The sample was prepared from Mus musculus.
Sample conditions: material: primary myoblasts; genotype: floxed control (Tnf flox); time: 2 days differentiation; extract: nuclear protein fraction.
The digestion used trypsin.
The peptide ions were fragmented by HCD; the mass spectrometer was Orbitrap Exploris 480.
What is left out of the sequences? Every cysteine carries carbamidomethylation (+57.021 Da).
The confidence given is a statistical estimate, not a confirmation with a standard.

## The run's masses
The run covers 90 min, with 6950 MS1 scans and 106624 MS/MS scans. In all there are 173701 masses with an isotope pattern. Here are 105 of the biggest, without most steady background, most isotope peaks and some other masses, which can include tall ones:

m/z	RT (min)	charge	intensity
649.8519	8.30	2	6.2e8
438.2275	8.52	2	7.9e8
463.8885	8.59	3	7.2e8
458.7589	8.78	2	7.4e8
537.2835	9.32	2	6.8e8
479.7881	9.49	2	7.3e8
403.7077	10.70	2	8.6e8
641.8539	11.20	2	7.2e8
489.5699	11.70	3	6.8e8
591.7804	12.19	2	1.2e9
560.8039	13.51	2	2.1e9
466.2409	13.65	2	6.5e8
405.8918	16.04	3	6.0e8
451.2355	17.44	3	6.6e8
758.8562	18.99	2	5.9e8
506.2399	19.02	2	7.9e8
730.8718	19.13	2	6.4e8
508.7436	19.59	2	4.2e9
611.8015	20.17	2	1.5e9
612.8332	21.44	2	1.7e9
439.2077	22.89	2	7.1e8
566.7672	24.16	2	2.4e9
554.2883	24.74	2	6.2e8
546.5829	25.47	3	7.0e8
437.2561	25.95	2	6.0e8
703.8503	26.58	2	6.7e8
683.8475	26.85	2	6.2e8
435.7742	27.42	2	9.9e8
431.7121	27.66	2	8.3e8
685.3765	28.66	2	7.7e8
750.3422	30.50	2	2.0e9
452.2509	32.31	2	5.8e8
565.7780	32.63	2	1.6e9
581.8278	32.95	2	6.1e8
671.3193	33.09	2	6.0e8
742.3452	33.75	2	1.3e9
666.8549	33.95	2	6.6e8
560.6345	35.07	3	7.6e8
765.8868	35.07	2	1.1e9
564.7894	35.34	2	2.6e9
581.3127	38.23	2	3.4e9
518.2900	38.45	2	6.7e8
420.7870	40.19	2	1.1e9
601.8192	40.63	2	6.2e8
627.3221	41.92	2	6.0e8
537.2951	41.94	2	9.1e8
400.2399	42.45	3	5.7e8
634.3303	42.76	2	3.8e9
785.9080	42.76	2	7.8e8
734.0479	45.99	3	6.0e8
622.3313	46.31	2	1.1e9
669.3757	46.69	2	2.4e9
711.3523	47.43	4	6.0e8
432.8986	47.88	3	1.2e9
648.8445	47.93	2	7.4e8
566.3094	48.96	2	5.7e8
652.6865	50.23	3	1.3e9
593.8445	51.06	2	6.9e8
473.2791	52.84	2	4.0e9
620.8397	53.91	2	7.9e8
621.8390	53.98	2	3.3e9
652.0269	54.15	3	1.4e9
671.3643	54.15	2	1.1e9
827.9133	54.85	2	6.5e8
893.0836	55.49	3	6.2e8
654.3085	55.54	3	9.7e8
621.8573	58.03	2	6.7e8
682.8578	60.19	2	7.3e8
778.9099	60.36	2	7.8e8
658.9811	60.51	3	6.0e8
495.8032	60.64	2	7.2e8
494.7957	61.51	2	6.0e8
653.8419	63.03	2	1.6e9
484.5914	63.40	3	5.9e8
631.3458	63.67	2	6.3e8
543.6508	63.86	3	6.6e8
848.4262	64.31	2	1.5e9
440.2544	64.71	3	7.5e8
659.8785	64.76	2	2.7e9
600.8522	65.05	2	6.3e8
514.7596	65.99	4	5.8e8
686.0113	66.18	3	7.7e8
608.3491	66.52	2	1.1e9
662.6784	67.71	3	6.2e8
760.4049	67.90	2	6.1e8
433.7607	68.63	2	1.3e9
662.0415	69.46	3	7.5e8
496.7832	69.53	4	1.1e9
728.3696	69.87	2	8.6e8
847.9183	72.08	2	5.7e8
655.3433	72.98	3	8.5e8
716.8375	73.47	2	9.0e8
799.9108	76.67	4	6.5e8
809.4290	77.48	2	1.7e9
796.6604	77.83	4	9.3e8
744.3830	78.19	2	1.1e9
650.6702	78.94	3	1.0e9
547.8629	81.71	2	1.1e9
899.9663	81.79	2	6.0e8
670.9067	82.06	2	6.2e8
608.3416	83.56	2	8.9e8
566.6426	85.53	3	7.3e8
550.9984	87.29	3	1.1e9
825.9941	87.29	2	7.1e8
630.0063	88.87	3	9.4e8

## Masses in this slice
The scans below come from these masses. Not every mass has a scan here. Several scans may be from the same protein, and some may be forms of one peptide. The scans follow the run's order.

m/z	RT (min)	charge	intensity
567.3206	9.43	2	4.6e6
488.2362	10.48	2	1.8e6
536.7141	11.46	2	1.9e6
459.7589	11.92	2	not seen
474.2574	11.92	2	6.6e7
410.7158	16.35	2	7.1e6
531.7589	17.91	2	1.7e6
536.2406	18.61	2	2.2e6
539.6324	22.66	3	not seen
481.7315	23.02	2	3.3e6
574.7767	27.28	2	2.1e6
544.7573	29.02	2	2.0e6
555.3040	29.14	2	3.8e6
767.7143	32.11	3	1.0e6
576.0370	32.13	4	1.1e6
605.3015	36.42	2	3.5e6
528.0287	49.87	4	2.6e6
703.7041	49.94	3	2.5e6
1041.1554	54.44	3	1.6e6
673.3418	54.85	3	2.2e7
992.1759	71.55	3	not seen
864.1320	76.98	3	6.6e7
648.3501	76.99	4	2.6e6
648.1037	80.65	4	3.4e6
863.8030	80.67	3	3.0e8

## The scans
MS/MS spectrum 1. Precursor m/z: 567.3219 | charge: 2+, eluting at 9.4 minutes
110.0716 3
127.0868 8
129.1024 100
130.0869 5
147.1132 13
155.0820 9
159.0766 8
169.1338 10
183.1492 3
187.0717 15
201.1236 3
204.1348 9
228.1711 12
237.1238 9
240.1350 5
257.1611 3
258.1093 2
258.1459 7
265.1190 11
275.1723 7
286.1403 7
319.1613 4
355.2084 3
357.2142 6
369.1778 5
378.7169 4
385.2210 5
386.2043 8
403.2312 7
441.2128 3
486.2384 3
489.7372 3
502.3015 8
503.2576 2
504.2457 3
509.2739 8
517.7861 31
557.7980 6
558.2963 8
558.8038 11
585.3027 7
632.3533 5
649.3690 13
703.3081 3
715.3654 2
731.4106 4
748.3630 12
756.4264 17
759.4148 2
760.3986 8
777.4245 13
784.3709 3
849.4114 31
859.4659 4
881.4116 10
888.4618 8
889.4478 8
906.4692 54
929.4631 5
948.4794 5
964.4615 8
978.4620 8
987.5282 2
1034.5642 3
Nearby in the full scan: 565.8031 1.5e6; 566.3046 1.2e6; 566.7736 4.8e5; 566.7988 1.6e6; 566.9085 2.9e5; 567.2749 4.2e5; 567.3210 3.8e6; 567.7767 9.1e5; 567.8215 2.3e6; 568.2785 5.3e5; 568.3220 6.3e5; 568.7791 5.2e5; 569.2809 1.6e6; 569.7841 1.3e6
Peptide call: VKEQFVQQK
Confidence in the match: 0.99
Other possibilities: n/a
Protein: Golgin subfamily A member 3 (Golga3, P55937)
Peak assignments: 147.1132: y1, 275.1723: y2, 403.2312: y3, 502.3015: y4, 649.3690: y5, 777.4245: y6, 906.4692: y7, 1034.5642: y8, 517.7861: y8^2, 228.1711: b2, 357.2142: b3, 731.4106: b6, 859.4659: b7, 987.5282: b8, 129.1024: y1-18, 130.0869: y1-17, 257.1611: y2-18, 258.1459: y2-17, 385.2210: y3-18, 386.2043: y3-17, 760.3986: y6-17, 888.4618: y7-18, 889.4478: y7-17, 509.2739: y8-17^2, 558.8038: prec-17^2, 504.2457: internal EQFV

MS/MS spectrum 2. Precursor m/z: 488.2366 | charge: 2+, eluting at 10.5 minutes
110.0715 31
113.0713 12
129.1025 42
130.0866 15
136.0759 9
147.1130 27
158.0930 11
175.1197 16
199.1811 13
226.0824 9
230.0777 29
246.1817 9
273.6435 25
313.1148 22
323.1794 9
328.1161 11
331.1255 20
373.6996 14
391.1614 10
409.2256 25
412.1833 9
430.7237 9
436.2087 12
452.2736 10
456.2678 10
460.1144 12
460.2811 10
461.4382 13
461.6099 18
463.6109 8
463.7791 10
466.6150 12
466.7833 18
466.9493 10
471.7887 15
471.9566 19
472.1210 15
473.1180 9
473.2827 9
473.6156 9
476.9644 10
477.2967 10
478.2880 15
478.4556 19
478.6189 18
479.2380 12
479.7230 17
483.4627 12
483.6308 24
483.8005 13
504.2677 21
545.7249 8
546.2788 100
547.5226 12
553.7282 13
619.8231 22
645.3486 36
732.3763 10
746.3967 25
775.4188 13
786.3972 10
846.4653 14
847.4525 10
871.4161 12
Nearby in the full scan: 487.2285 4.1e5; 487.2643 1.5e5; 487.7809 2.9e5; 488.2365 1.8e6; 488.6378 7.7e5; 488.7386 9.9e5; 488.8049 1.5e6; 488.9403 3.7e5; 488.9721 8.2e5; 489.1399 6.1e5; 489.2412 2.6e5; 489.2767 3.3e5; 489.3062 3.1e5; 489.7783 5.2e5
Peptide call: DNTVHSFR
Confidence in the match: 0.99
Other possibilities: n/a
Protein: Probable ATP-dependent RNA helicase DDX52 (Ddx52, Q8K301)
Peak assignments: 175.1197: y1, 546.2788: y4, 273.6435: y4^2, 645.3486: y5, 323.1794: y5^2, 746.3967: y6, 373.6996: y6^2, 430.7237: y7^2, 230.0777: b2, 331.1255: b3, 158.0930: y1-17, 313.1148: b3-18, 412.1833: b4-18, 479.7230: prec-17^2, 110.0715: H immonium

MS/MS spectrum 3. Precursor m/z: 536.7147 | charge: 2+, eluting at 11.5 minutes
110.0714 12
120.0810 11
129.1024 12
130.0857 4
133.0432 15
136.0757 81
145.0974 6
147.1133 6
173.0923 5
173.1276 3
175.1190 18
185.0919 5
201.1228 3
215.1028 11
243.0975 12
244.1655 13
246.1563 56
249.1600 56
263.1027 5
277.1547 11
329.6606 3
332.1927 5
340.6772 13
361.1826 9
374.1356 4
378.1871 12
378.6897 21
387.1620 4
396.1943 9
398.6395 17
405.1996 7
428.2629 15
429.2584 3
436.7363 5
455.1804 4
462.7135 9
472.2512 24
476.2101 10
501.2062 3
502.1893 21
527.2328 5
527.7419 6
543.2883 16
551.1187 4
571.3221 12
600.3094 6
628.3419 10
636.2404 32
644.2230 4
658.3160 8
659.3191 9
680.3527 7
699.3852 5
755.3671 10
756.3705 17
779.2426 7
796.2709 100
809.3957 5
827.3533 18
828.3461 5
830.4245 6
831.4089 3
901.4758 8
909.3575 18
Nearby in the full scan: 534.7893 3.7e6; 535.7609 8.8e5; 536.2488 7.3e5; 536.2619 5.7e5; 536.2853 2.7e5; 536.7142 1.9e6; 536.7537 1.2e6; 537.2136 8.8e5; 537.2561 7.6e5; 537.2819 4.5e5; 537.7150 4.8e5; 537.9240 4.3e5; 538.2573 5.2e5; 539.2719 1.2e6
Peptide call: YLCCDDAR
Confidence in the match: 0.99
Other possibilities: n/a
Protein: Ras association (RalGDS/AF-6) and pleckstrin homology domains 1 (Raph1, F2Z3U3)
Peak assignments: 175.1190: y1, 246.1563: y2, 361.1826: y3, 476.2101: y4, 636.2404: y5, 796.2709: y6, 398.6395: y6^2, 909.3575: y7, 455.1804: y7^2, 277.1547: b2, 779.2426: y6-17, 249.1600: a2, 551.1187: internal CCDD, 133.0432: C(cam) immonium, 136.0757: Y immonium

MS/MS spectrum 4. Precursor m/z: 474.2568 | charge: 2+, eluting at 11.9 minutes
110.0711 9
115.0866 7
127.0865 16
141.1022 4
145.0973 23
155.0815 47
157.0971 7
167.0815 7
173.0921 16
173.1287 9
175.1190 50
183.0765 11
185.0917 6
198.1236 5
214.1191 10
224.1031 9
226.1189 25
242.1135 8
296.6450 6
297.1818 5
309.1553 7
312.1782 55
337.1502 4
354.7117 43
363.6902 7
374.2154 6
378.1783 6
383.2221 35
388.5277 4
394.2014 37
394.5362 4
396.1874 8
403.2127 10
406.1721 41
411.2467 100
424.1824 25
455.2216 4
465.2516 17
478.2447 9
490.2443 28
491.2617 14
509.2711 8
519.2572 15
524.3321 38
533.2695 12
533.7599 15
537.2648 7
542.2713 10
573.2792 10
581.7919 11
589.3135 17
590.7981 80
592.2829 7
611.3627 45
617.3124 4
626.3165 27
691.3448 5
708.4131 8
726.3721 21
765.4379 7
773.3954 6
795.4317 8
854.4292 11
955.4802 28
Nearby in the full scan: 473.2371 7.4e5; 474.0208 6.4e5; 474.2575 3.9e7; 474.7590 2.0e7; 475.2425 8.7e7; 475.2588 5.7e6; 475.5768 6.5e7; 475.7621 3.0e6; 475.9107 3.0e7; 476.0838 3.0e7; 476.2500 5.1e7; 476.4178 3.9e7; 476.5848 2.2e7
Peptide call: no reliable match
Part of the spectrum fits: ATAPQTQHVSPMR (3+, m/z 475.24): 173.0921: b2, 175.1190: y1, 403.2127: y3, 490.2443: y4, 589.3135: y5, 726.3721: y6, 854.4292: y7, 955.4802: y8

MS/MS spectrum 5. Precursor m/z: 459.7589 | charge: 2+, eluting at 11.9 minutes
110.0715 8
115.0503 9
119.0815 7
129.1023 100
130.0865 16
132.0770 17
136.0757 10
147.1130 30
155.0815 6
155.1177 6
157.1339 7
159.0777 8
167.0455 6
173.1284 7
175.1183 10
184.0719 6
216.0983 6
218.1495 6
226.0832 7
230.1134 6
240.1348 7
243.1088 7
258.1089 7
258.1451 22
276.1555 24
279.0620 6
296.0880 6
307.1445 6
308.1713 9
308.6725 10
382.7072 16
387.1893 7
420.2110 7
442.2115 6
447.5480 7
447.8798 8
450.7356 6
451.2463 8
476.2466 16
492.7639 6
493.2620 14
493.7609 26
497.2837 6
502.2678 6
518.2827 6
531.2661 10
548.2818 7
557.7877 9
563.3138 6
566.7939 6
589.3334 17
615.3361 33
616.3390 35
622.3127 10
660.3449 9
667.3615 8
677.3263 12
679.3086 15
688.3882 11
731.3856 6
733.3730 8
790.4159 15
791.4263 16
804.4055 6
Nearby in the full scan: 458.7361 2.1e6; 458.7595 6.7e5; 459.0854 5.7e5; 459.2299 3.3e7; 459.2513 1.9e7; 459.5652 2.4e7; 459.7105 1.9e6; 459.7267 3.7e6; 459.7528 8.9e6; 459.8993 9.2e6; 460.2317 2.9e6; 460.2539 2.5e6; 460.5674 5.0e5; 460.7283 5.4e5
Peptide call: KLLCQEK
Confidence in the match: 0.75
Other possibilities: n/a
Peak assignments: 147.1130: y1, 276.1555: y2, 677.3263: y5, 790.4159: y6, 129.1023: y1-18, 130.0865: y1-17, 258.1451: y2-18, 387.1893: y3-17, 497.2837: b4-18, 451.2463: prec-17^2

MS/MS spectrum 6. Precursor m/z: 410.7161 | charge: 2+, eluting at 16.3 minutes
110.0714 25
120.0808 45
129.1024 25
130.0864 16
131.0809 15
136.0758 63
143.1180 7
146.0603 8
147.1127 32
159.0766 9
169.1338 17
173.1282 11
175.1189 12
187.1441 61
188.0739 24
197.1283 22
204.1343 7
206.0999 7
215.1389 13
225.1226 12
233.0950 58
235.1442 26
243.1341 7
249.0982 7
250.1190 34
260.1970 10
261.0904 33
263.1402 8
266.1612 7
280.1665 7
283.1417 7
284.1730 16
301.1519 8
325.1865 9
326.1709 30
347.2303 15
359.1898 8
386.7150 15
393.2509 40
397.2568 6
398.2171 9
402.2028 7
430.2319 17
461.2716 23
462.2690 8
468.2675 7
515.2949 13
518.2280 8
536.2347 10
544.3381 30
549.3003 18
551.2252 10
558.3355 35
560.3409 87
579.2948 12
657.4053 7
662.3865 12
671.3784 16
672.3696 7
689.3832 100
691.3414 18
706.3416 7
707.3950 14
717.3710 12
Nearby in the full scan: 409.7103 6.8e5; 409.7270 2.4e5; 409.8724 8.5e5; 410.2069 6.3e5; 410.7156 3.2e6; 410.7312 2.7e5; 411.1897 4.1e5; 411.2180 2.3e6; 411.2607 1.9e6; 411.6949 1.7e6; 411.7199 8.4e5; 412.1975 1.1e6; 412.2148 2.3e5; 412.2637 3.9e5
Peptide call: MEVNSLK
Confidence in the match: 0.99
Other possibilities: n/a
Protein: Golgin subfamily A member 3 (Golga3, P55937)
Peak assignments: 147.1127: y1, 260.1970: y2, 347.2303: y3, 461.2716: y4, 560.3409: y5, 689.3832: y6, 261.0904: b2, 129.1024: y1-18, 130.0864: y1-17, 671.3784: y6-18, 233.0950: a2, 402.2028: prec-17^2, 283.1417: internal VNS-18, 301.1519: internal VNS

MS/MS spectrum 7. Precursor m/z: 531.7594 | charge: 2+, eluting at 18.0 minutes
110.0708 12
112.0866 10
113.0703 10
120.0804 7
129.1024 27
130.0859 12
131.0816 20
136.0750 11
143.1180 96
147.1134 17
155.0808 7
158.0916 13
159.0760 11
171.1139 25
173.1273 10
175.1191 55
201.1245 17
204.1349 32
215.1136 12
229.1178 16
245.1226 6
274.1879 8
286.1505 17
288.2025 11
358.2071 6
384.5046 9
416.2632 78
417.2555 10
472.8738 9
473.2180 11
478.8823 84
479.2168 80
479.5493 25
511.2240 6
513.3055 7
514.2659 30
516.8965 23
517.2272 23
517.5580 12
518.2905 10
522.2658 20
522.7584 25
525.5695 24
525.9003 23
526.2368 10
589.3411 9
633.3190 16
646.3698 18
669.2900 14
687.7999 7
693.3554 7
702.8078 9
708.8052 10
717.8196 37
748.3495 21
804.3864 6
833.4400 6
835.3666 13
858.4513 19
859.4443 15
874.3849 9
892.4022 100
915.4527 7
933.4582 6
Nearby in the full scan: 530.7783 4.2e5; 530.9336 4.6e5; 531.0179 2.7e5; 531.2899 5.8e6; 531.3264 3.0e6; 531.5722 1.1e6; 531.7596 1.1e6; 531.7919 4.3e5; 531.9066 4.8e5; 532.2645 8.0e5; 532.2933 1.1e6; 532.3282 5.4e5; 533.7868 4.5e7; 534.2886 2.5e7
Peptide call: GIGSDDTELR
Confidence in the match: 0.99
Other possibilities: n/a
Protein: Protein CASP (Cux1, P70403)
Peak assignments: 175.1191: y1, 288.2025: y2, 518.2905: y4, 633.3190: y5, 748.3495: y6, 835.3666: y7, 892.4022: y8, 171.1139: b2, 158.0916: y1-17, 874.3849: y8-18, 143.1180: a2, 522.7584: prec-18^2, 112.0866: R-17 immonium

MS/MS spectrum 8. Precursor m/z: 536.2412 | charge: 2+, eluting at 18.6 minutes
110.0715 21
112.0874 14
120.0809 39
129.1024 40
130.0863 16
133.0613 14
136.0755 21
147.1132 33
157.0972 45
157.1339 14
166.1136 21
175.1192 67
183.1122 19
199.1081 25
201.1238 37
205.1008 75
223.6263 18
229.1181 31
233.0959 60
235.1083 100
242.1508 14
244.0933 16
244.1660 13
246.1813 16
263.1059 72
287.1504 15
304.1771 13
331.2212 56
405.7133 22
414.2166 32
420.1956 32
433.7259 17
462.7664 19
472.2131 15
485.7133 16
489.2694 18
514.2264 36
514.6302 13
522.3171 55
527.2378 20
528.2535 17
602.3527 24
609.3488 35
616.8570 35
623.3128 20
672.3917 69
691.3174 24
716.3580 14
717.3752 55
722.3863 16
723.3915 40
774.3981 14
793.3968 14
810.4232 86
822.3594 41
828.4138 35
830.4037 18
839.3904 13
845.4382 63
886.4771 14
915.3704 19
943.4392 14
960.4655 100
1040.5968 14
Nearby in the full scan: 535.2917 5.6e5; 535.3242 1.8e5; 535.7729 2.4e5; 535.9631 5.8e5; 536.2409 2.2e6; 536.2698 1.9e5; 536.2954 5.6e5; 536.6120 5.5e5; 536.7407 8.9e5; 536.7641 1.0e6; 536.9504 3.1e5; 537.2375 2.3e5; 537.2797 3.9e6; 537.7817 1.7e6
Peptide call: TMMFDDRR
Confidence in the match: 0.95
Other possibilities: n/a
Protein: Heterogeneous nuclear ribonucleoprotein K (Hnrnpk, P61979)
Peak assignments: 175.1192: y1, 331.2212: y2, 839.3904: y6, 420.1956: y6^2, 485.7133: y7^2, 233.0959: b2, 691.3174: y5-17, 822.3594: y6-17, 205.1008: a2, 527.2378: prec-18^2, 112.0874: R-17 immonium, 120.0809: F immonium

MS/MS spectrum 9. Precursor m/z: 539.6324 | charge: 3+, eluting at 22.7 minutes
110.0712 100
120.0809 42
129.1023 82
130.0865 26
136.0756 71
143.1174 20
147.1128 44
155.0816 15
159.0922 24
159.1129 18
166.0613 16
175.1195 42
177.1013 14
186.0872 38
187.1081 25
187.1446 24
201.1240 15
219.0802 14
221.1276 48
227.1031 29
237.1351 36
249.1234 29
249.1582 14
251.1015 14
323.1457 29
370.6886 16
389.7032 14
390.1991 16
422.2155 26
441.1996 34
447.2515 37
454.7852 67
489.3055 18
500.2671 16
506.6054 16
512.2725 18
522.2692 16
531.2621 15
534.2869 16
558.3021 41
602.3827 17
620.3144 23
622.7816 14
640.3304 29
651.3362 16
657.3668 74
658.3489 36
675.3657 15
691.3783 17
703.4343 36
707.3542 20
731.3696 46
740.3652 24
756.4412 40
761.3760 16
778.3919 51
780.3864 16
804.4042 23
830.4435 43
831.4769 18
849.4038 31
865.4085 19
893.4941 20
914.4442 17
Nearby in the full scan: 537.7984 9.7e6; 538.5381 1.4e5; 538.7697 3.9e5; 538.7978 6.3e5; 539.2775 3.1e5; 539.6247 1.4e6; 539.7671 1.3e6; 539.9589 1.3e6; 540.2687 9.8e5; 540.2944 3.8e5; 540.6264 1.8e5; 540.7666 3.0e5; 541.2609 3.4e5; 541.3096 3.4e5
Peptide call: KELEGTQQTLQTIK
Confidence in the match: 0.99
Other possibilities: n/a
Protein: Golgin subfamily A member 3 (Golga3, P55937)
Peak assignments: 147.1128: y1, 489.3055: y4, 602.3827: y5, 703.4343: y6, 831.4769: y7, 500.2671: b4, 658.3489: b6, 914.4442: b8, 129.1023: y1-18, 130.0865: y1-17, 640.3304: b6-18, 620.3144: b11-17^2

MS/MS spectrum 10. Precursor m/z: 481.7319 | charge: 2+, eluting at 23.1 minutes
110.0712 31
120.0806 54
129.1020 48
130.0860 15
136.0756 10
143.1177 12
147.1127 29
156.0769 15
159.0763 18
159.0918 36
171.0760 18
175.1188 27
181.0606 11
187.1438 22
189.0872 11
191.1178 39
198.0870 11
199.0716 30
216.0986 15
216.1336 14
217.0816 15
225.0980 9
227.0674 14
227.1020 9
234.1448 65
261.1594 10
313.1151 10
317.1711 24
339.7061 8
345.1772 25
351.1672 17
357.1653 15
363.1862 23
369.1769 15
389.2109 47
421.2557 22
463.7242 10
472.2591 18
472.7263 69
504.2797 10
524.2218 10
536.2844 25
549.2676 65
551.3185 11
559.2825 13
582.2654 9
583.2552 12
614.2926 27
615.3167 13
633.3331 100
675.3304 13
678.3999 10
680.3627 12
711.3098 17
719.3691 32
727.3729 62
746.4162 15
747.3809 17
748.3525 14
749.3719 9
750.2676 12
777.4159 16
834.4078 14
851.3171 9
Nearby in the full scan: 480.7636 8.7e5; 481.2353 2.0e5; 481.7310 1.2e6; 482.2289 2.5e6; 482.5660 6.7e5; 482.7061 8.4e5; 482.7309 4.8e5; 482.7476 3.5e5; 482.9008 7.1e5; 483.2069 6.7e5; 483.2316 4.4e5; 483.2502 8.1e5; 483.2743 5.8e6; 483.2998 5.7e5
Peptide call: QDGLWESK
Confidence in the match: 0.99
Other possibilities: n/a
Protein: Golgin subfamily A member 3 (Golga3, P55937)
Peak assignments: 147.1127: y1, 234.1448: y2, 363.1862: y3, 549.2676: y4, 719.3691: y6, 834.4078: y7, 129.1020: y1-18, 130.0860: y1-17, 216.1336: y2-18, 345.1772: y3-18, 227.0674: b2-17, 582.2654: b5-18, 583.2552: b5-17, 711.3098: b6-18, 216.0986: a2, 472.7263: prec-18^2, 159.0918: W immonium

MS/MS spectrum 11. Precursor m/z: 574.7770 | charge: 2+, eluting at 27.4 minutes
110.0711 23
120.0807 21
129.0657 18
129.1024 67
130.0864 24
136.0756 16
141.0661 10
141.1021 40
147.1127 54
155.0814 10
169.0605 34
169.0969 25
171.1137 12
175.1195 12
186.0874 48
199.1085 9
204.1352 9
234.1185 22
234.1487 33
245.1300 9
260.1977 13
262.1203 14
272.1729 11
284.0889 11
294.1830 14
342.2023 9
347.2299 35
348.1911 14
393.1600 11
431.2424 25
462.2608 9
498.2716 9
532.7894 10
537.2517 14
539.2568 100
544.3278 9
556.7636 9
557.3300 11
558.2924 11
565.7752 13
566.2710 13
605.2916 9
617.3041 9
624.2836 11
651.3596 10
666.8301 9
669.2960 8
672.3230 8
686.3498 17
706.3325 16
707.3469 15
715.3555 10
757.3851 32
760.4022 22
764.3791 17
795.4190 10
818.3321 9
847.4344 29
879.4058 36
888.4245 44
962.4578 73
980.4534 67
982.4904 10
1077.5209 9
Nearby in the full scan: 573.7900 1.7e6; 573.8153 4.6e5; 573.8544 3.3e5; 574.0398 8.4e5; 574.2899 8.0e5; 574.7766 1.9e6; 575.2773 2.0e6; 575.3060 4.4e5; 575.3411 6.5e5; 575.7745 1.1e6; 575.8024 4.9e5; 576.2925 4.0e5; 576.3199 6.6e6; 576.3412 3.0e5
Peptide call: APTDCCLALK
Confidence in the match: 0.99
Other possibilities: n/a
Protein: Ras association (RalGDS/AF-6) and pleckstrin homology domains 1 (Raph1, F2Z3U3)
Peak assignments: 147.1127: y1, 260.1977: y2, 764.3791: y6, 879.4058: y7, 980.4534: y8, 539.2568: y9^2, 169.0969: b2, 129.1024: y1-18, 130.0864: y1-17, 141.1021: a2, 565.7752: prec-18^2

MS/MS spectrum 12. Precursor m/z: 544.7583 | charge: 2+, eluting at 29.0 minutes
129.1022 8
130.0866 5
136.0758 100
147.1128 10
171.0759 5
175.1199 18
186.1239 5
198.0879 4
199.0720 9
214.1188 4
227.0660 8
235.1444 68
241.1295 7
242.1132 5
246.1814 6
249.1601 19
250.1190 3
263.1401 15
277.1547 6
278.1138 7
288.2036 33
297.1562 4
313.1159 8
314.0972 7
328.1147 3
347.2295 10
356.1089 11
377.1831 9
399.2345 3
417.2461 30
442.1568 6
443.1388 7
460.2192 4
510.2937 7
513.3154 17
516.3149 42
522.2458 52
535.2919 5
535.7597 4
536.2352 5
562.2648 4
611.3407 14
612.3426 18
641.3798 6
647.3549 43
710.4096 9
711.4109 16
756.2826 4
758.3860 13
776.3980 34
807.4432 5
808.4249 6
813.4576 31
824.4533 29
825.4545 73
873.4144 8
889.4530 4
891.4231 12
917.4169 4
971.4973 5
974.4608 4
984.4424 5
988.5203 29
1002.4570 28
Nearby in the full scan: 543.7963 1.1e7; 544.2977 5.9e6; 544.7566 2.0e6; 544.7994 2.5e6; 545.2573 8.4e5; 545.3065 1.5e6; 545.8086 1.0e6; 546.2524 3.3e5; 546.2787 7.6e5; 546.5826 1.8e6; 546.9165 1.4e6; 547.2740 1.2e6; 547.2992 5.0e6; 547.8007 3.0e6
Peptide call: NT(-h2o)DEMVELR
Confidence in the match: 0.70
Other possibilities: NTD(-h2o)EMVELR (0.10); NTDE(-h2o)MVELR (0.05)
The peaks do not settle the modification site.
Protein: Heterogeneous nuclear ribonucleoprotein K (Hnrnpk, P61979)
Peak assignments for the leading candidate: 175.1199: y1, 288.2036: y2, 417.2461: y3, 516.3149: y4, 647.3549: y5, 776.3980: y6, 891.4231: y7, 974.4608: y8, 198.0879: b2, 313.1159: b3, 442.1568: b4, 399.2345: y3-18, 758.3860: y6-18, 873.4144: y7-18, 328.1147: internal T(-h2o)DE

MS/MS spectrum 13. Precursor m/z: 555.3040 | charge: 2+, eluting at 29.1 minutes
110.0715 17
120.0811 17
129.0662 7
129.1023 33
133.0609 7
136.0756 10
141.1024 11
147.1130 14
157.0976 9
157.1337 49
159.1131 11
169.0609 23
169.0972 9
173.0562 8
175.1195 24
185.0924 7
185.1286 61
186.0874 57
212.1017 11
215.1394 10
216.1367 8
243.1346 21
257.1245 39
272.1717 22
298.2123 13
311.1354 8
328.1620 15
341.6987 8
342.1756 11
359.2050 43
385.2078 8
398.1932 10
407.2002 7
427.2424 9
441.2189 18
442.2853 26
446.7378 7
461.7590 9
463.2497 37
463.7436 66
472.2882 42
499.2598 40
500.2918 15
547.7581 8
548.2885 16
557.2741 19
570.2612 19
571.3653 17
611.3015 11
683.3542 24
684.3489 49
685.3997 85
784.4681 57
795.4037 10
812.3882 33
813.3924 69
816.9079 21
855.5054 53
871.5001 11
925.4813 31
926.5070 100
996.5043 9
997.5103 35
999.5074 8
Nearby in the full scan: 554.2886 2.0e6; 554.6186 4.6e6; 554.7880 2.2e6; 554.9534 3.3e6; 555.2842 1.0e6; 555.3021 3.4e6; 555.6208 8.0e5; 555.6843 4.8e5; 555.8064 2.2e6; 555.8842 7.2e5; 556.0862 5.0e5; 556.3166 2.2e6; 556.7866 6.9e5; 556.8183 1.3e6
Peptide call: LALELEHER
Confidence in the match: 0.99
Other possibilities: n/a
Protein: Golgin subfamily A member 3 (Golga3, P55937)
Peak assignments: 175.1195: y1, 441.2189: y3, 570.2612: y4, 683.3542: y5, 342.1756: y5^2, 812.3882: y6, 925.4813: y7, 463.2497: y7^2, 996.5043: y8, 185.1286: b2, 298.2123: b3, 398.1932: y6-17^2, 157.1337: a2, 110.0715: H immonium

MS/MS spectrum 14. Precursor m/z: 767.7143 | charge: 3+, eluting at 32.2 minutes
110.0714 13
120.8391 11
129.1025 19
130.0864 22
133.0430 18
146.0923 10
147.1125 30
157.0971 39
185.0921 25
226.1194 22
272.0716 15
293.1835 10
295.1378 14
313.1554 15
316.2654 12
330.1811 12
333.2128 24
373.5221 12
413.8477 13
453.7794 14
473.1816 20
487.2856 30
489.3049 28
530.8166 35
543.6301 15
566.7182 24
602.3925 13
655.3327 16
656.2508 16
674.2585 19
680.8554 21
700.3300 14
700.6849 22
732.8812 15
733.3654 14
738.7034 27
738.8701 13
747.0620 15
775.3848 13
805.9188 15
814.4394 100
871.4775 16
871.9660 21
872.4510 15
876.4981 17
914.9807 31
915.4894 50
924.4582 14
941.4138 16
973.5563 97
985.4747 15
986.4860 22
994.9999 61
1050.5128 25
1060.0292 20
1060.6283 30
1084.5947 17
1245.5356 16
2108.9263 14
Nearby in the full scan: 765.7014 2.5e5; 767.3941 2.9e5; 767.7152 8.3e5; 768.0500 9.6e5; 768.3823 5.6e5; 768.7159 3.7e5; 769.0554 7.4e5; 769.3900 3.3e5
Peptide call: SPQCSNPGLCVQPHHIGVSVK
Confidence in the match: 0.99
Other possibilities: n/a
Protein: Nuclear factor 1 A-type (Nfia, Q02780)
Peak assignments: 147.1125: y1, 333.2128: y3, 489.3049: y5, 602.3925: y6, 876.4981: y8, 973.5563: y9, 487.2856: y9^2, 680.8554: y12^2, 814.4394: y15^2, 871.4775: y16^2, 914.9807: y17^2, 994.9999: y18^2, 738.7034: y20^3, 185.0921: b2, 313.1554: b3, 473.1816: b4, 674.2585: b6, 941.4138: b9, 129.1025: y1-18, 130.0864: y1-17, 293.1835: y6-17^2, 1084.5947: y10-17, 805.9188: y15-17^2, 986.4860: y18-17^2, 1050.5128: y19-17^2, 295.1378: b3-18, 656.2508: b6-18, 157.0971: a2, 226.1194: internal PQ, 110.0714: H immonium, 133.0430: C(cam) immonium, 915.4894: y17^2 M+1

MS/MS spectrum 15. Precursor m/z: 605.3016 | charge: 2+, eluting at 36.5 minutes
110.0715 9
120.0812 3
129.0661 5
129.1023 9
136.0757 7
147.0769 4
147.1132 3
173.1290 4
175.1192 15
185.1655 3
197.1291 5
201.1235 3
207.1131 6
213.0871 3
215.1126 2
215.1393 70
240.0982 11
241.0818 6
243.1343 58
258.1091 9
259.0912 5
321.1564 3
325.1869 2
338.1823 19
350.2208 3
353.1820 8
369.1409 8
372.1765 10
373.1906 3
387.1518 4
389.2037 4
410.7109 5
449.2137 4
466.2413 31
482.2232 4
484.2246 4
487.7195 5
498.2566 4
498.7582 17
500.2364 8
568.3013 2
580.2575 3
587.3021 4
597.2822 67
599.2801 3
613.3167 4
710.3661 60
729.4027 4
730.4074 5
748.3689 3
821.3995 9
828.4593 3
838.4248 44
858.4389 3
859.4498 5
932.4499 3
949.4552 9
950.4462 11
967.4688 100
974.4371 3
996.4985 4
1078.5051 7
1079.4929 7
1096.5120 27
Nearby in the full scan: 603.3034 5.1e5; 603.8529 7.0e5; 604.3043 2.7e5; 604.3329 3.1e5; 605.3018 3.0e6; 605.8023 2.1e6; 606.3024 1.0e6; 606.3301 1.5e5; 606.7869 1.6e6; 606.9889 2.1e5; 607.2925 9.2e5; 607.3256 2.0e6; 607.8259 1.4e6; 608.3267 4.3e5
Peptide call: LEEQLMQYR
Confidence in the match: 0.99
Other possibilities: n/a
Protein: Golgin subfamily A member 3 (Golga3, P55937)
Peak assignments: 175.1192: y1, 338.1823: y2, 466.2413: y3, 597.2822: y4, 710.3661: y5, 838.4248: y6, 967.4688: y7, 1096.5120: y8, 243.1343: b2, 372.1765: b3, 500.2364: b4, 613.3167: b5, 321.1564: y2-17, 449.2137: y3-17, 580.2575: y4-17, 821.3995: y6-17, 949.4552: y7-18, 950.4462: y7-17, 1078.5051: y8-18, 1079.4929: y8-17, 482.2232: b4-18, 215.1393: a2, 240.0982: internal EQ-18, 241.0818: internal EE-18, 258.1091: internal EQ, 259.0912: internal EE, 369.1409: internal EEQ-18, 373.1906: internal QLM, 387.1518: internal EEQ, 136.0757: Y immonium

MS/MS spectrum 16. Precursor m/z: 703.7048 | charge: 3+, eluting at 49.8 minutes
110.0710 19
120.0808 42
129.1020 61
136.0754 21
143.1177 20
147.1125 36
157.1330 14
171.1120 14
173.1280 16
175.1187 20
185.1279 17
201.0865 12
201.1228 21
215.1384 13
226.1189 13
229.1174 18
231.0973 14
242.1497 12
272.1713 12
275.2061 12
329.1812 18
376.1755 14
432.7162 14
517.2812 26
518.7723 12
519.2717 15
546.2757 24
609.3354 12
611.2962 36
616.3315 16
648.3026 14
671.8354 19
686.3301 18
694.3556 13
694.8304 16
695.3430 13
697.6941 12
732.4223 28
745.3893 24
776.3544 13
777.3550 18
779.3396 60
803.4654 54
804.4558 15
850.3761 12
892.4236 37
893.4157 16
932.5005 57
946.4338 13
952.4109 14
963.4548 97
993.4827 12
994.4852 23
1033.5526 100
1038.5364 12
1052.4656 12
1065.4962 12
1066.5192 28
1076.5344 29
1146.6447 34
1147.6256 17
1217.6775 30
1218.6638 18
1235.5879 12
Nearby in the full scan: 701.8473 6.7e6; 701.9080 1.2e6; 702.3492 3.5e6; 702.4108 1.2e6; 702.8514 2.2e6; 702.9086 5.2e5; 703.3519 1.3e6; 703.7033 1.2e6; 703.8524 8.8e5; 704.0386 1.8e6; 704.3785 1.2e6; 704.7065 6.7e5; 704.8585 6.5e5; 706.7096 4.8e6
Peptide call: FDKEQMIALTEANETLKK
Confidence in the match: 0.99
Other possibilities: n/a
Protein: Golgin subfamily A member 3 (Golga3, P55937)
Peak assignments: 147.1125: y1, 275.2061: y2, 732.4223: y6, 803.4654: y7, 932.5005: y8, 1033.5526: y9, 517.2812: y9^2, 1146.6447: y10, 1217.6775: y11, 609.3354: y11^2, 648.3026: b5, 779.3396: b6, 892.4236: b7, 963.4548: b8, 1076.5344: b9, 129.1020: y1-18, 946.4338: b8-17, 697.6941: prec-18^3, 157.1330: internal IA-28, 185.1279: internal IA, 201.0865: internal EA, 215.1384: internal LT, 231.0973: internal TE, 120.0808: F immonium

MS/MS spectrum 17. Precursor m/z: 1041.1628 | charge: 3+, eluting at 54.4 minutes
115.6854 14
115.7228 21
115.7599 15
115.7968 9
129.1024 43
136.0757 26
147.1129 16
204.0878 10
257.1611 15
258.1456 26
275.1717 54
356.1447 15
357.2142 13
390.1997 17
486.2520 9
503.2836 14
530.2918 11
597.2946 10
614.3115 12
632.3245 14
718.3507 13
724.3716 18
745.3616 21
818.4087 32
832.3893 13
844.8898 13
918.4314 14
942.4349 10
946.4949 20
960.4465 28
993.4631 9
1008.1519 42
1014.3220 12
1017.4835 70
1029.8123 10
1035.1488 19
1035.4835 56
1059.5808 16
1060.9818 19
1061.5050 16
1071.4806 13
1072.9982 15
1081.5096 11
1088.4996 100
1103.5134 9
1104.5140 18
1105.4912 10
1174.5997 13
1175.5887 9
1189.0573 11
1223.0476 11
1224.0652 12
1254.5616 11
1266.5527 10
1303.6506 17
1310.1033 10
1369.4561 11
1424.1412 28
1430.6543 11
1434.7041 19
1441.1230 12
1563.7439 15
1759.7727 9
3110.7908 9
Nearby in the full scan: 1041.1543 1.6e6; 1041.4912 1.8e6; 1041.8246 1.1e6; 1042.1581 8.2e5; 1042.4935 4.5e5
Peptide call: KLDEQMSQQPTGSQEMEDLKWELDQK
Confidence in the match: 0.90
Other possibilities: n/a
Protein: Golgin subfamily A member 3 (Golga3, P55937)
Peak assignments: 147.1129: y1, 275.1717: y2, 390.1997: y3, 503.2836: y4, 632.3245: y5, 818.4087: y6, 946.4949: y7, 1059.5808: y8, 530.2918: y8^2, 1174.5997: y9, 1303.6506: y10, 1434.7041: y11, 1563.7439: y12, 918.4314: y15^2, 1017.4835: y17^2, 1081.5096: y18^2, 1189.0573: y20^2, 1254.5616: y21^2, 357.2142: b3, 486.2520: b4, 614.3115: b5, 745.3616: b6, 832.3893: b7, 960.4465: b8, 1088.4996: b9, 1430.6543: b13, 1310.1033: b22^2, 1424.1412: b24^2, 129.1024: y1-18, 257.1611: y2-18, 258.1456: y2-17, 1072.9982: y18-17^2, 597.2946: b5-17, 942.4349: b8-18, 1071.4806: b9-17, 1035.1488: prec-18^3, 1035.4835: prec-17^3

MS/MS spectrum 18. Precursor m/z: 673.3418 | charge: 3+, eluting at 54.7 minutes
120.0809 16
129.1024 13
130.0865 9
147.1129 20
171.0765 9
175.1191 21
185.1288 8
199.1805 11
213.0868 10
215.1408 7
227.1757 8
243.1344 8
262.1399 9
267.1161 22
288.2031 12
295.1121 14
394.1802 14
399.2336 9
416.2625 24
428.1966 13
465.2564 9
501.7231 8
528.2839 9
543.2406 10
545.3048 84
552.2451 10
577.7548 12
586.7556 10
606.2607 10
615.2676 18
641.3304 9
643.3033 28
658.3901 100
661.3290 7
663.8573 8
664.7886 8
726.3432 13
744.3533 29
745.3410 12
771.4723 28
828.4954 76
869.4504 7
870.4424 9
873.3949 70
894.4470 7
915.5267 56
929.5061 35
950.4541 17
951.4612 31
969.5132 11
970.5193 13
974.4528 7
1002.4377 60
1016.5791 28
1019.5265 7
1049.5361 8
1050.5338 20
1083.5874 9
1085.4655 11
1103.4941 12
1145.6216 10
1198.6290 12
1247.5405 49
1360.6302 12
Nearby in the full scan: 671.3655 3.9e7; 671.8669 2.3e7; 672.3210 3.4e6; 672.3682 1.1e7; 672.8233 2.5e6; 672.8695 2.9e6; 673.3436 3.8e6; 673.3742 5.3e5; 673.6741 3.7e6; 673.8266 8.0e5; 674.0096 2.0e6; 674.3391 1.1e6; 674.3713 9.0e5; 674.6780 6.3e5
Peptide call: RLEEDTEETSGLLEQLR
Confidence in the match: 0.99
Other possibilities: n/a
Protein: Golgin subfamily A member 3 (Golga3, P55937)
Peak assignments: 175.1191: y1, 288.2031: y2, 416.2625: y3, 545.3048: y4, 658.3901: y5, 771.4723: y6, 828.4954: y7, 915.5267: y8, 1016.5791: y9, 1145.6216: y10, 399.2336: b3, 528.2839: b4, 643.3033: b5, 744.3533: b6, 873.3949: b7, 1002.4377: b8, 501.7231: b8^2, 1103.4941: b9, 552.2451: b9^2, 1247.5405: b11, 1360.6302: b12, 726.3432: b6-18, 428.1966: b7-18^2, 543.2406: b9-18^2, 586.7556: b10-18^2, 615.2676: b11-18^2, 199.1805: internal LL-28, 215.1408: internal LE-28, 227.1757: internal LL, 243.1344: internal LE

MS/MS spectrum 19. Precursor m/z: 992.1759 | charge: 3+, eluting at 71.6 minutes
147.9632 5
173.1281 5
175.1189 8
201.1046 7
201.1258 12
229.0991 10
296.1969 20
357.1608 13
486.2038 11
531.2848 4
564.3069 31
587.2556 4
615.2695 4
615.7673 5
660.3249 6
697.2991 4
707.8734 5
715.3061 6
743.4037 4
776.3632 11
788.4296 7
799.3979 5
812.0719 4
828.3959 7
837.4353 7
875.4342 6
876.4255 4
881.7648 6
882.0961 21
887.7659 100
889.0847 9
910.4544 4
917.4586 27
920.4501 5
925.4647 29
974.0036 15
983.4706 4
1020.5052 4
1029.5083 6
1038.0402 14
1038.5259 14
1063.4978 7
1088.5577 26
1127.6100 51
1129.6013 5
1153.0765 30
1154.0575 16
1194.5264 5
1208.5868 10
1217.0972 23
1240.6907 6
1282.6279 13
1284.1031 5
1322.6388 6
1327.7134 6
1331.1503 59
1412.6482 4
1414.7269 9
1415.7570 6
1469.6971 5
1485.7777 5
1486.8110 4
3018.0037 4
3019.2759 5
Peptide call: LSLPMQETQLCSTASSLPLEKEEQVR
Confidence in the match: 0.90
Other possibilities: n/a
Protein: Golgin subfamily A member 3 (Golga3, P55937)
Peak assignments: 175.1189: y1, 531.2848: y4, 660.3249: y5, 788.4296: y6, 917.4586: y7, 1127.6100: y9, 564.3069: y9^2, 1240.6907: y10, 1327.7134: y11, 1414.7269: y12, 707.8734: y12^2, 1485.7777: y13, 743.4037: y13^2, 837.4353: y15^2, 974.0036: y17^2, 1038.0402: y18^2, 1088.5577: y19^2, 1153.0765: y20^2, 1217.0972: y21^2, 1282.6279: y22^2, 1331.1503: y23^2, 887.7659: y23^3, 925.4647: y24^3, 201.1258: b2, 799.3979: b7, 1029.5083: y18-17^2, 1208.5868: y21-17^2, 1322.6388: y23-17^2, 296.1969: b3-18, 173.1281: a2, 201.1046: internal PM-28, 229.0991: internal PM, 357.1608: internal PMQ, 486.2038: internal PMQE, 715.3061: internal PMQETQ

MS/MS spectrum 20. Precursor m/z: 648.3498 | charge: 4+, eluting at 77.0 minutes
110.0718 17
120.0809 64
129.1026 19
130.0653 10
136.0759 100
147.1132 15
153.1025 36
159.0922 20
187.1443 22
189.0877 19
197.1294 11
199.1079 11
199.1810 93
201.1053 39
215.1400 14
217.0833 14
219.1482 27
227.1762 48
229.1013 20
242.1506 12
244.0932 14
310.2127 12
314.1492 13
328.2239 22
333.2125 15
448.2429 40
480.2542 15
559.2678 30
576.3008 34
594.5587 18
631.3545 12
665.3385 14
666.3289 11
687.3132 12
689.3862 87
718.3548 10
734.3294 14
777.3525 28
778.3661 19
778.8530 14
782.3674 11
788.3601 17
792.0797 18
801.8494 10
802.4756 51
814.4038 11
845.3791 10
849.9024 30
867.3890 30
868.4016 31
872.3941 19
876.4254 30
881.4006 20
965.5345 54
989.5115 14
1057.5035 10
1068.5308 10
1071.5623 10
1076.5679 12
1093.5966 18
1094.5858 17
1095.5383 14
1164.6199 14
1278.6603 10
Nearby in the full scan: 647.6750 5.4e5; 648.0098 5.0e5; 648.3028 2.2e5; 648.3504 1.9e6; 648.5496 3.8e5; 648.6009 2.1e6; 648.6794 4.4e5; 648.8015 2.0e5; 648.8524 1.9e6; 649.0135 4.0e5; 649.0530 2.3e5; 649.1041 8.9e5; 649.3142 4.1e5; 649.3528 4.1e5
Peptide call: IITITGTQDQIQNAQYLLQN(deam)SVK
Confidence in the match: 0.98
Other possibilities: n/a
Protein: Heterogeneous nuclear ribonucleoprotein K (Hnrnpk, P61979)
Peak assignments: 147.1132: y1, 333.2125: y3, 448.2429: y4, 576.3008: y5, 689.3862: y6, 802.4756: y7, 965.5345: y8, 1093.5966: y9, 1164.6199: y10, 1278.6603: y11, 227.1762: b2, 328.2239: b3, 1071.5623: b10, 129.1026: y1-18, 559.2678: y5-17, 1076.5679: y9-17, 310.2127: b3-18, 199.1810: a2, 187.1443: internal IT-28, 197.1294: internal IT-18, 215.1400: internal IT, 242.1506: internal QI, 244.0932: internal QD, 314.1492: internal QNA, 136.0759: Y immonium

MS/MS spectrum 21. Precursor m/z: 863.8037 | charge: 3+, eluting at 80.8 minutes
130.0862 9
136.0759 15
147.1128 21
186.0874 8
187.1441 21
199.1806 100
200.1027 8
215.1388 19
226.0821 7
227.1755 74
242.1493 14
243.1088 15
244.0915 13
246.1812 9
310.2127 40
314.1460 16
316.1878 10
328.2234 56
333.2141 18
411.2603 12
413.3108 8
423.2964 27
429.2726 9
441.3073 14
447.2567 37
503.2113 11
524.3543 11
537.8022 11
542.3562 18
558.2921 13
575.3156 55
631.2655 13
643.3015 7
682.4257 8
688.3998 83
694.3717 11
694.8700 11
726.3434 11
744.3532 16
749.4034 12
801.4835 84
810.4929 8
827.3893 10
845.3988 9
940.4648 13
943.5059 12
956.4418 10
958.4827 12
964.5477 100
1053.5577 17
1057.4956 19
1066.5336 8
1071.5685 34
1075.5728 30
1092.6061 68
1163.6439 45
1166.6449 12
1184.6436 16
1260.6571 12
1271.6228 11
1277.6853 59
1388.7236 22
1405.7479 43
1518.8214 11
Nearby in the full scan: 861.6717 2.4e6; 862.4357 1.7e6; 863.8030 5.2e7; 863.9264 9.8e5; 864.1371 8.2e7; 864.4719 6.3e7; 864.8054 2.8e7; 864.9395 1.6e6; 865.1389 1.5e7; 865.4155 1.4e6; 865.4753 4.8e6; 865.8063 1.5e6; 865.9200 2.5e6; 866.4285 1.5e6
Relative to scan 20, this peptide measures about 0.98 Da lighter. Shared peaks include scan 20's b2, b3, b10, y1 and y3. Moved by the same mass: scan 20's y4 to 447.2567, y5 to 575.3156, y6 to 688.3998, y7 to 801.4835, y8 to 964.5477.
Peptide call: IITITGTQDQIQNAQYLLQNSVK
Confidence in the match: 0.99
Other possibilities: n/a
Protein: Heterogeneous nuclear ribonucleoprotein K (Hnrnpk, P61979)
Peak assignments: 147.1128: y1, 246.1812: y2, 333.2141: y3, 447.2567: y4, 575.3156: y5, 688.3998: y6, 801.4835: y7, 964.5477: y8, 1092.6061: y9, 1163.6439: y10, 1277.6853: y11, 1405.7479: y12, 1518.8214: y13, 227.1755: b2, 328.2234: b3, 441.3073: b4, 542.3562: b5, 943.5059: b9, 1071.5685: b10, 1184.6436: b11, 130.0862: y1-17, 316.1878: y3-17, 558.2921: y5-17, 1075.5728: y9-17, 537.8022: y9-18^2, 1260.6571: y11-17, 1388.7236: y12-17, 694.3717: y12-18^2, 1066.5336: y19-17^2, 310.2127: b3-18, 423.2964: b4-18, 1053.5577: b10-18, 1166.6449: b11-18, 199.1806: a2, 413.3108: a4, 186.0874: internal NA, 187.1441: internal IT-28, 200.1027: internal AQ, 215.1388: internal IT, 242.1493: internal QI, 243.1088: internal QN, 244.0915: internal QD, 314.1460: internal QNA, 429.2726: internal ITIT, 136.0759: Y immonium, 694.8700: y12-18^2 M+1

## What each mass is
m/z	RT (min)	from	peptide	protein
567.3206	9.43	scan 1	VKEQFVQQK	Golga3
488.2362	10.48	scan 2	DNTVHSFR	Ddx52
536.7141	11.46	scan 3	YLCCDDAR	Raph1
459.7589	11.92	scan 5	KLLCQEK (uncertain)	-
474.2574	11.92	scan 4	unlabelled	-
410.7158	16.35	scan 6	MEVNSLK	Golga3
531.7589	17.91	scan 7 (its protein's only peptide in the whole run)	GIGSDDTELR	Cux1 (rests on one peptide)
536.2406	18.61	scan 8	TMMFDDRR	Hnrnpk
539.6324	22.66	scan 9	KELEGTQQTLQTIK	Golga3
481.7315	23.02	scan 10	QDGLWESK	Golga3
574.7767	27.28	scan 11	APTDCCLALK	Raph1
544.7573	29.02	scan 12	NT(-h2o)DEMVELR (site uncertain)	Hnrnpk
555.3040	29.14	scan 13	LALELEHER	Golga3
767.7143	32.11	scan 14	SPQCSNPGLCVQPHHIGVSVK	Nfia
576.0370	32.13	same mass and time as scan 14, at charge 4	SPQCSNPGLCVQPHHIGVSVK	Nfia
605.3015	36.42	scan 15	LEEQLMQYR	Golga3
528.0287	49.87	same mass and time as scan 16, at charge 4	FDKEQMIALTEANETLKK	Golga3
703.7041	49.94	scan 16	FDKEQMIALTEANETLKK	Golga3
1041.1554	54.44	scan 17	KLDEQMSQQPTGSQEMEDLKWELDQK	Golga3
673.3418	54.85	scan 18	RLEEDTEETSGLLEQLR	Golga3
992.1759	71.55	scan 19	LSLPMQETQLCSTASSLPLEKEEQVR	Golga3
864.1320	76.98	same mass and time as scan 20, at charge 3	IITITGTQDQIQNAQYLLQN(deam)SVK	Hnrnpk
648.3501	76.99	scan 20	IITITGTQDQIQNAQYLLQN(deam)SVK	Hnrnpk
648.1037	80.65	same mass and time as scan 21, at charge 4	IITITGTQDQIQNAQYLLQNSVK	Hnrnpk
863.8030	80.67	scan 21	IITITGTQDQIQNAQYLLQNSVK	Hnrnpk

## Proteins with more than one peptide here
- Scans 1, 6, 9, 10, 13, 15, 16, 17, 18 and 19: 10 peptides of Golgin subfamily A member 3 (Golga3, P55937). These scans cover residues 8-15, 126-151, 158-166, 794-810, 837-845, 937-954, 1106-1114, 1182-1188, 1267-1292 and 1312-1325 of its 1487 residues.
- Scans 3 and 11: 2 peptides of Ras association (RalGDS/AF-6) and pleckstrin homology domains 1 (Raph1, F2Z3U3). These scans cover residues 463-472 and 485-492 of its 1266 residues.
- Scans 8, 12, 20 and 21: 3 peptides of Heterogeneous nuclear ribonucleoprotein K (Hnrnpk, P61979). These scans cover residues 38-46, 240-247 and 434-456 of its 463 residues.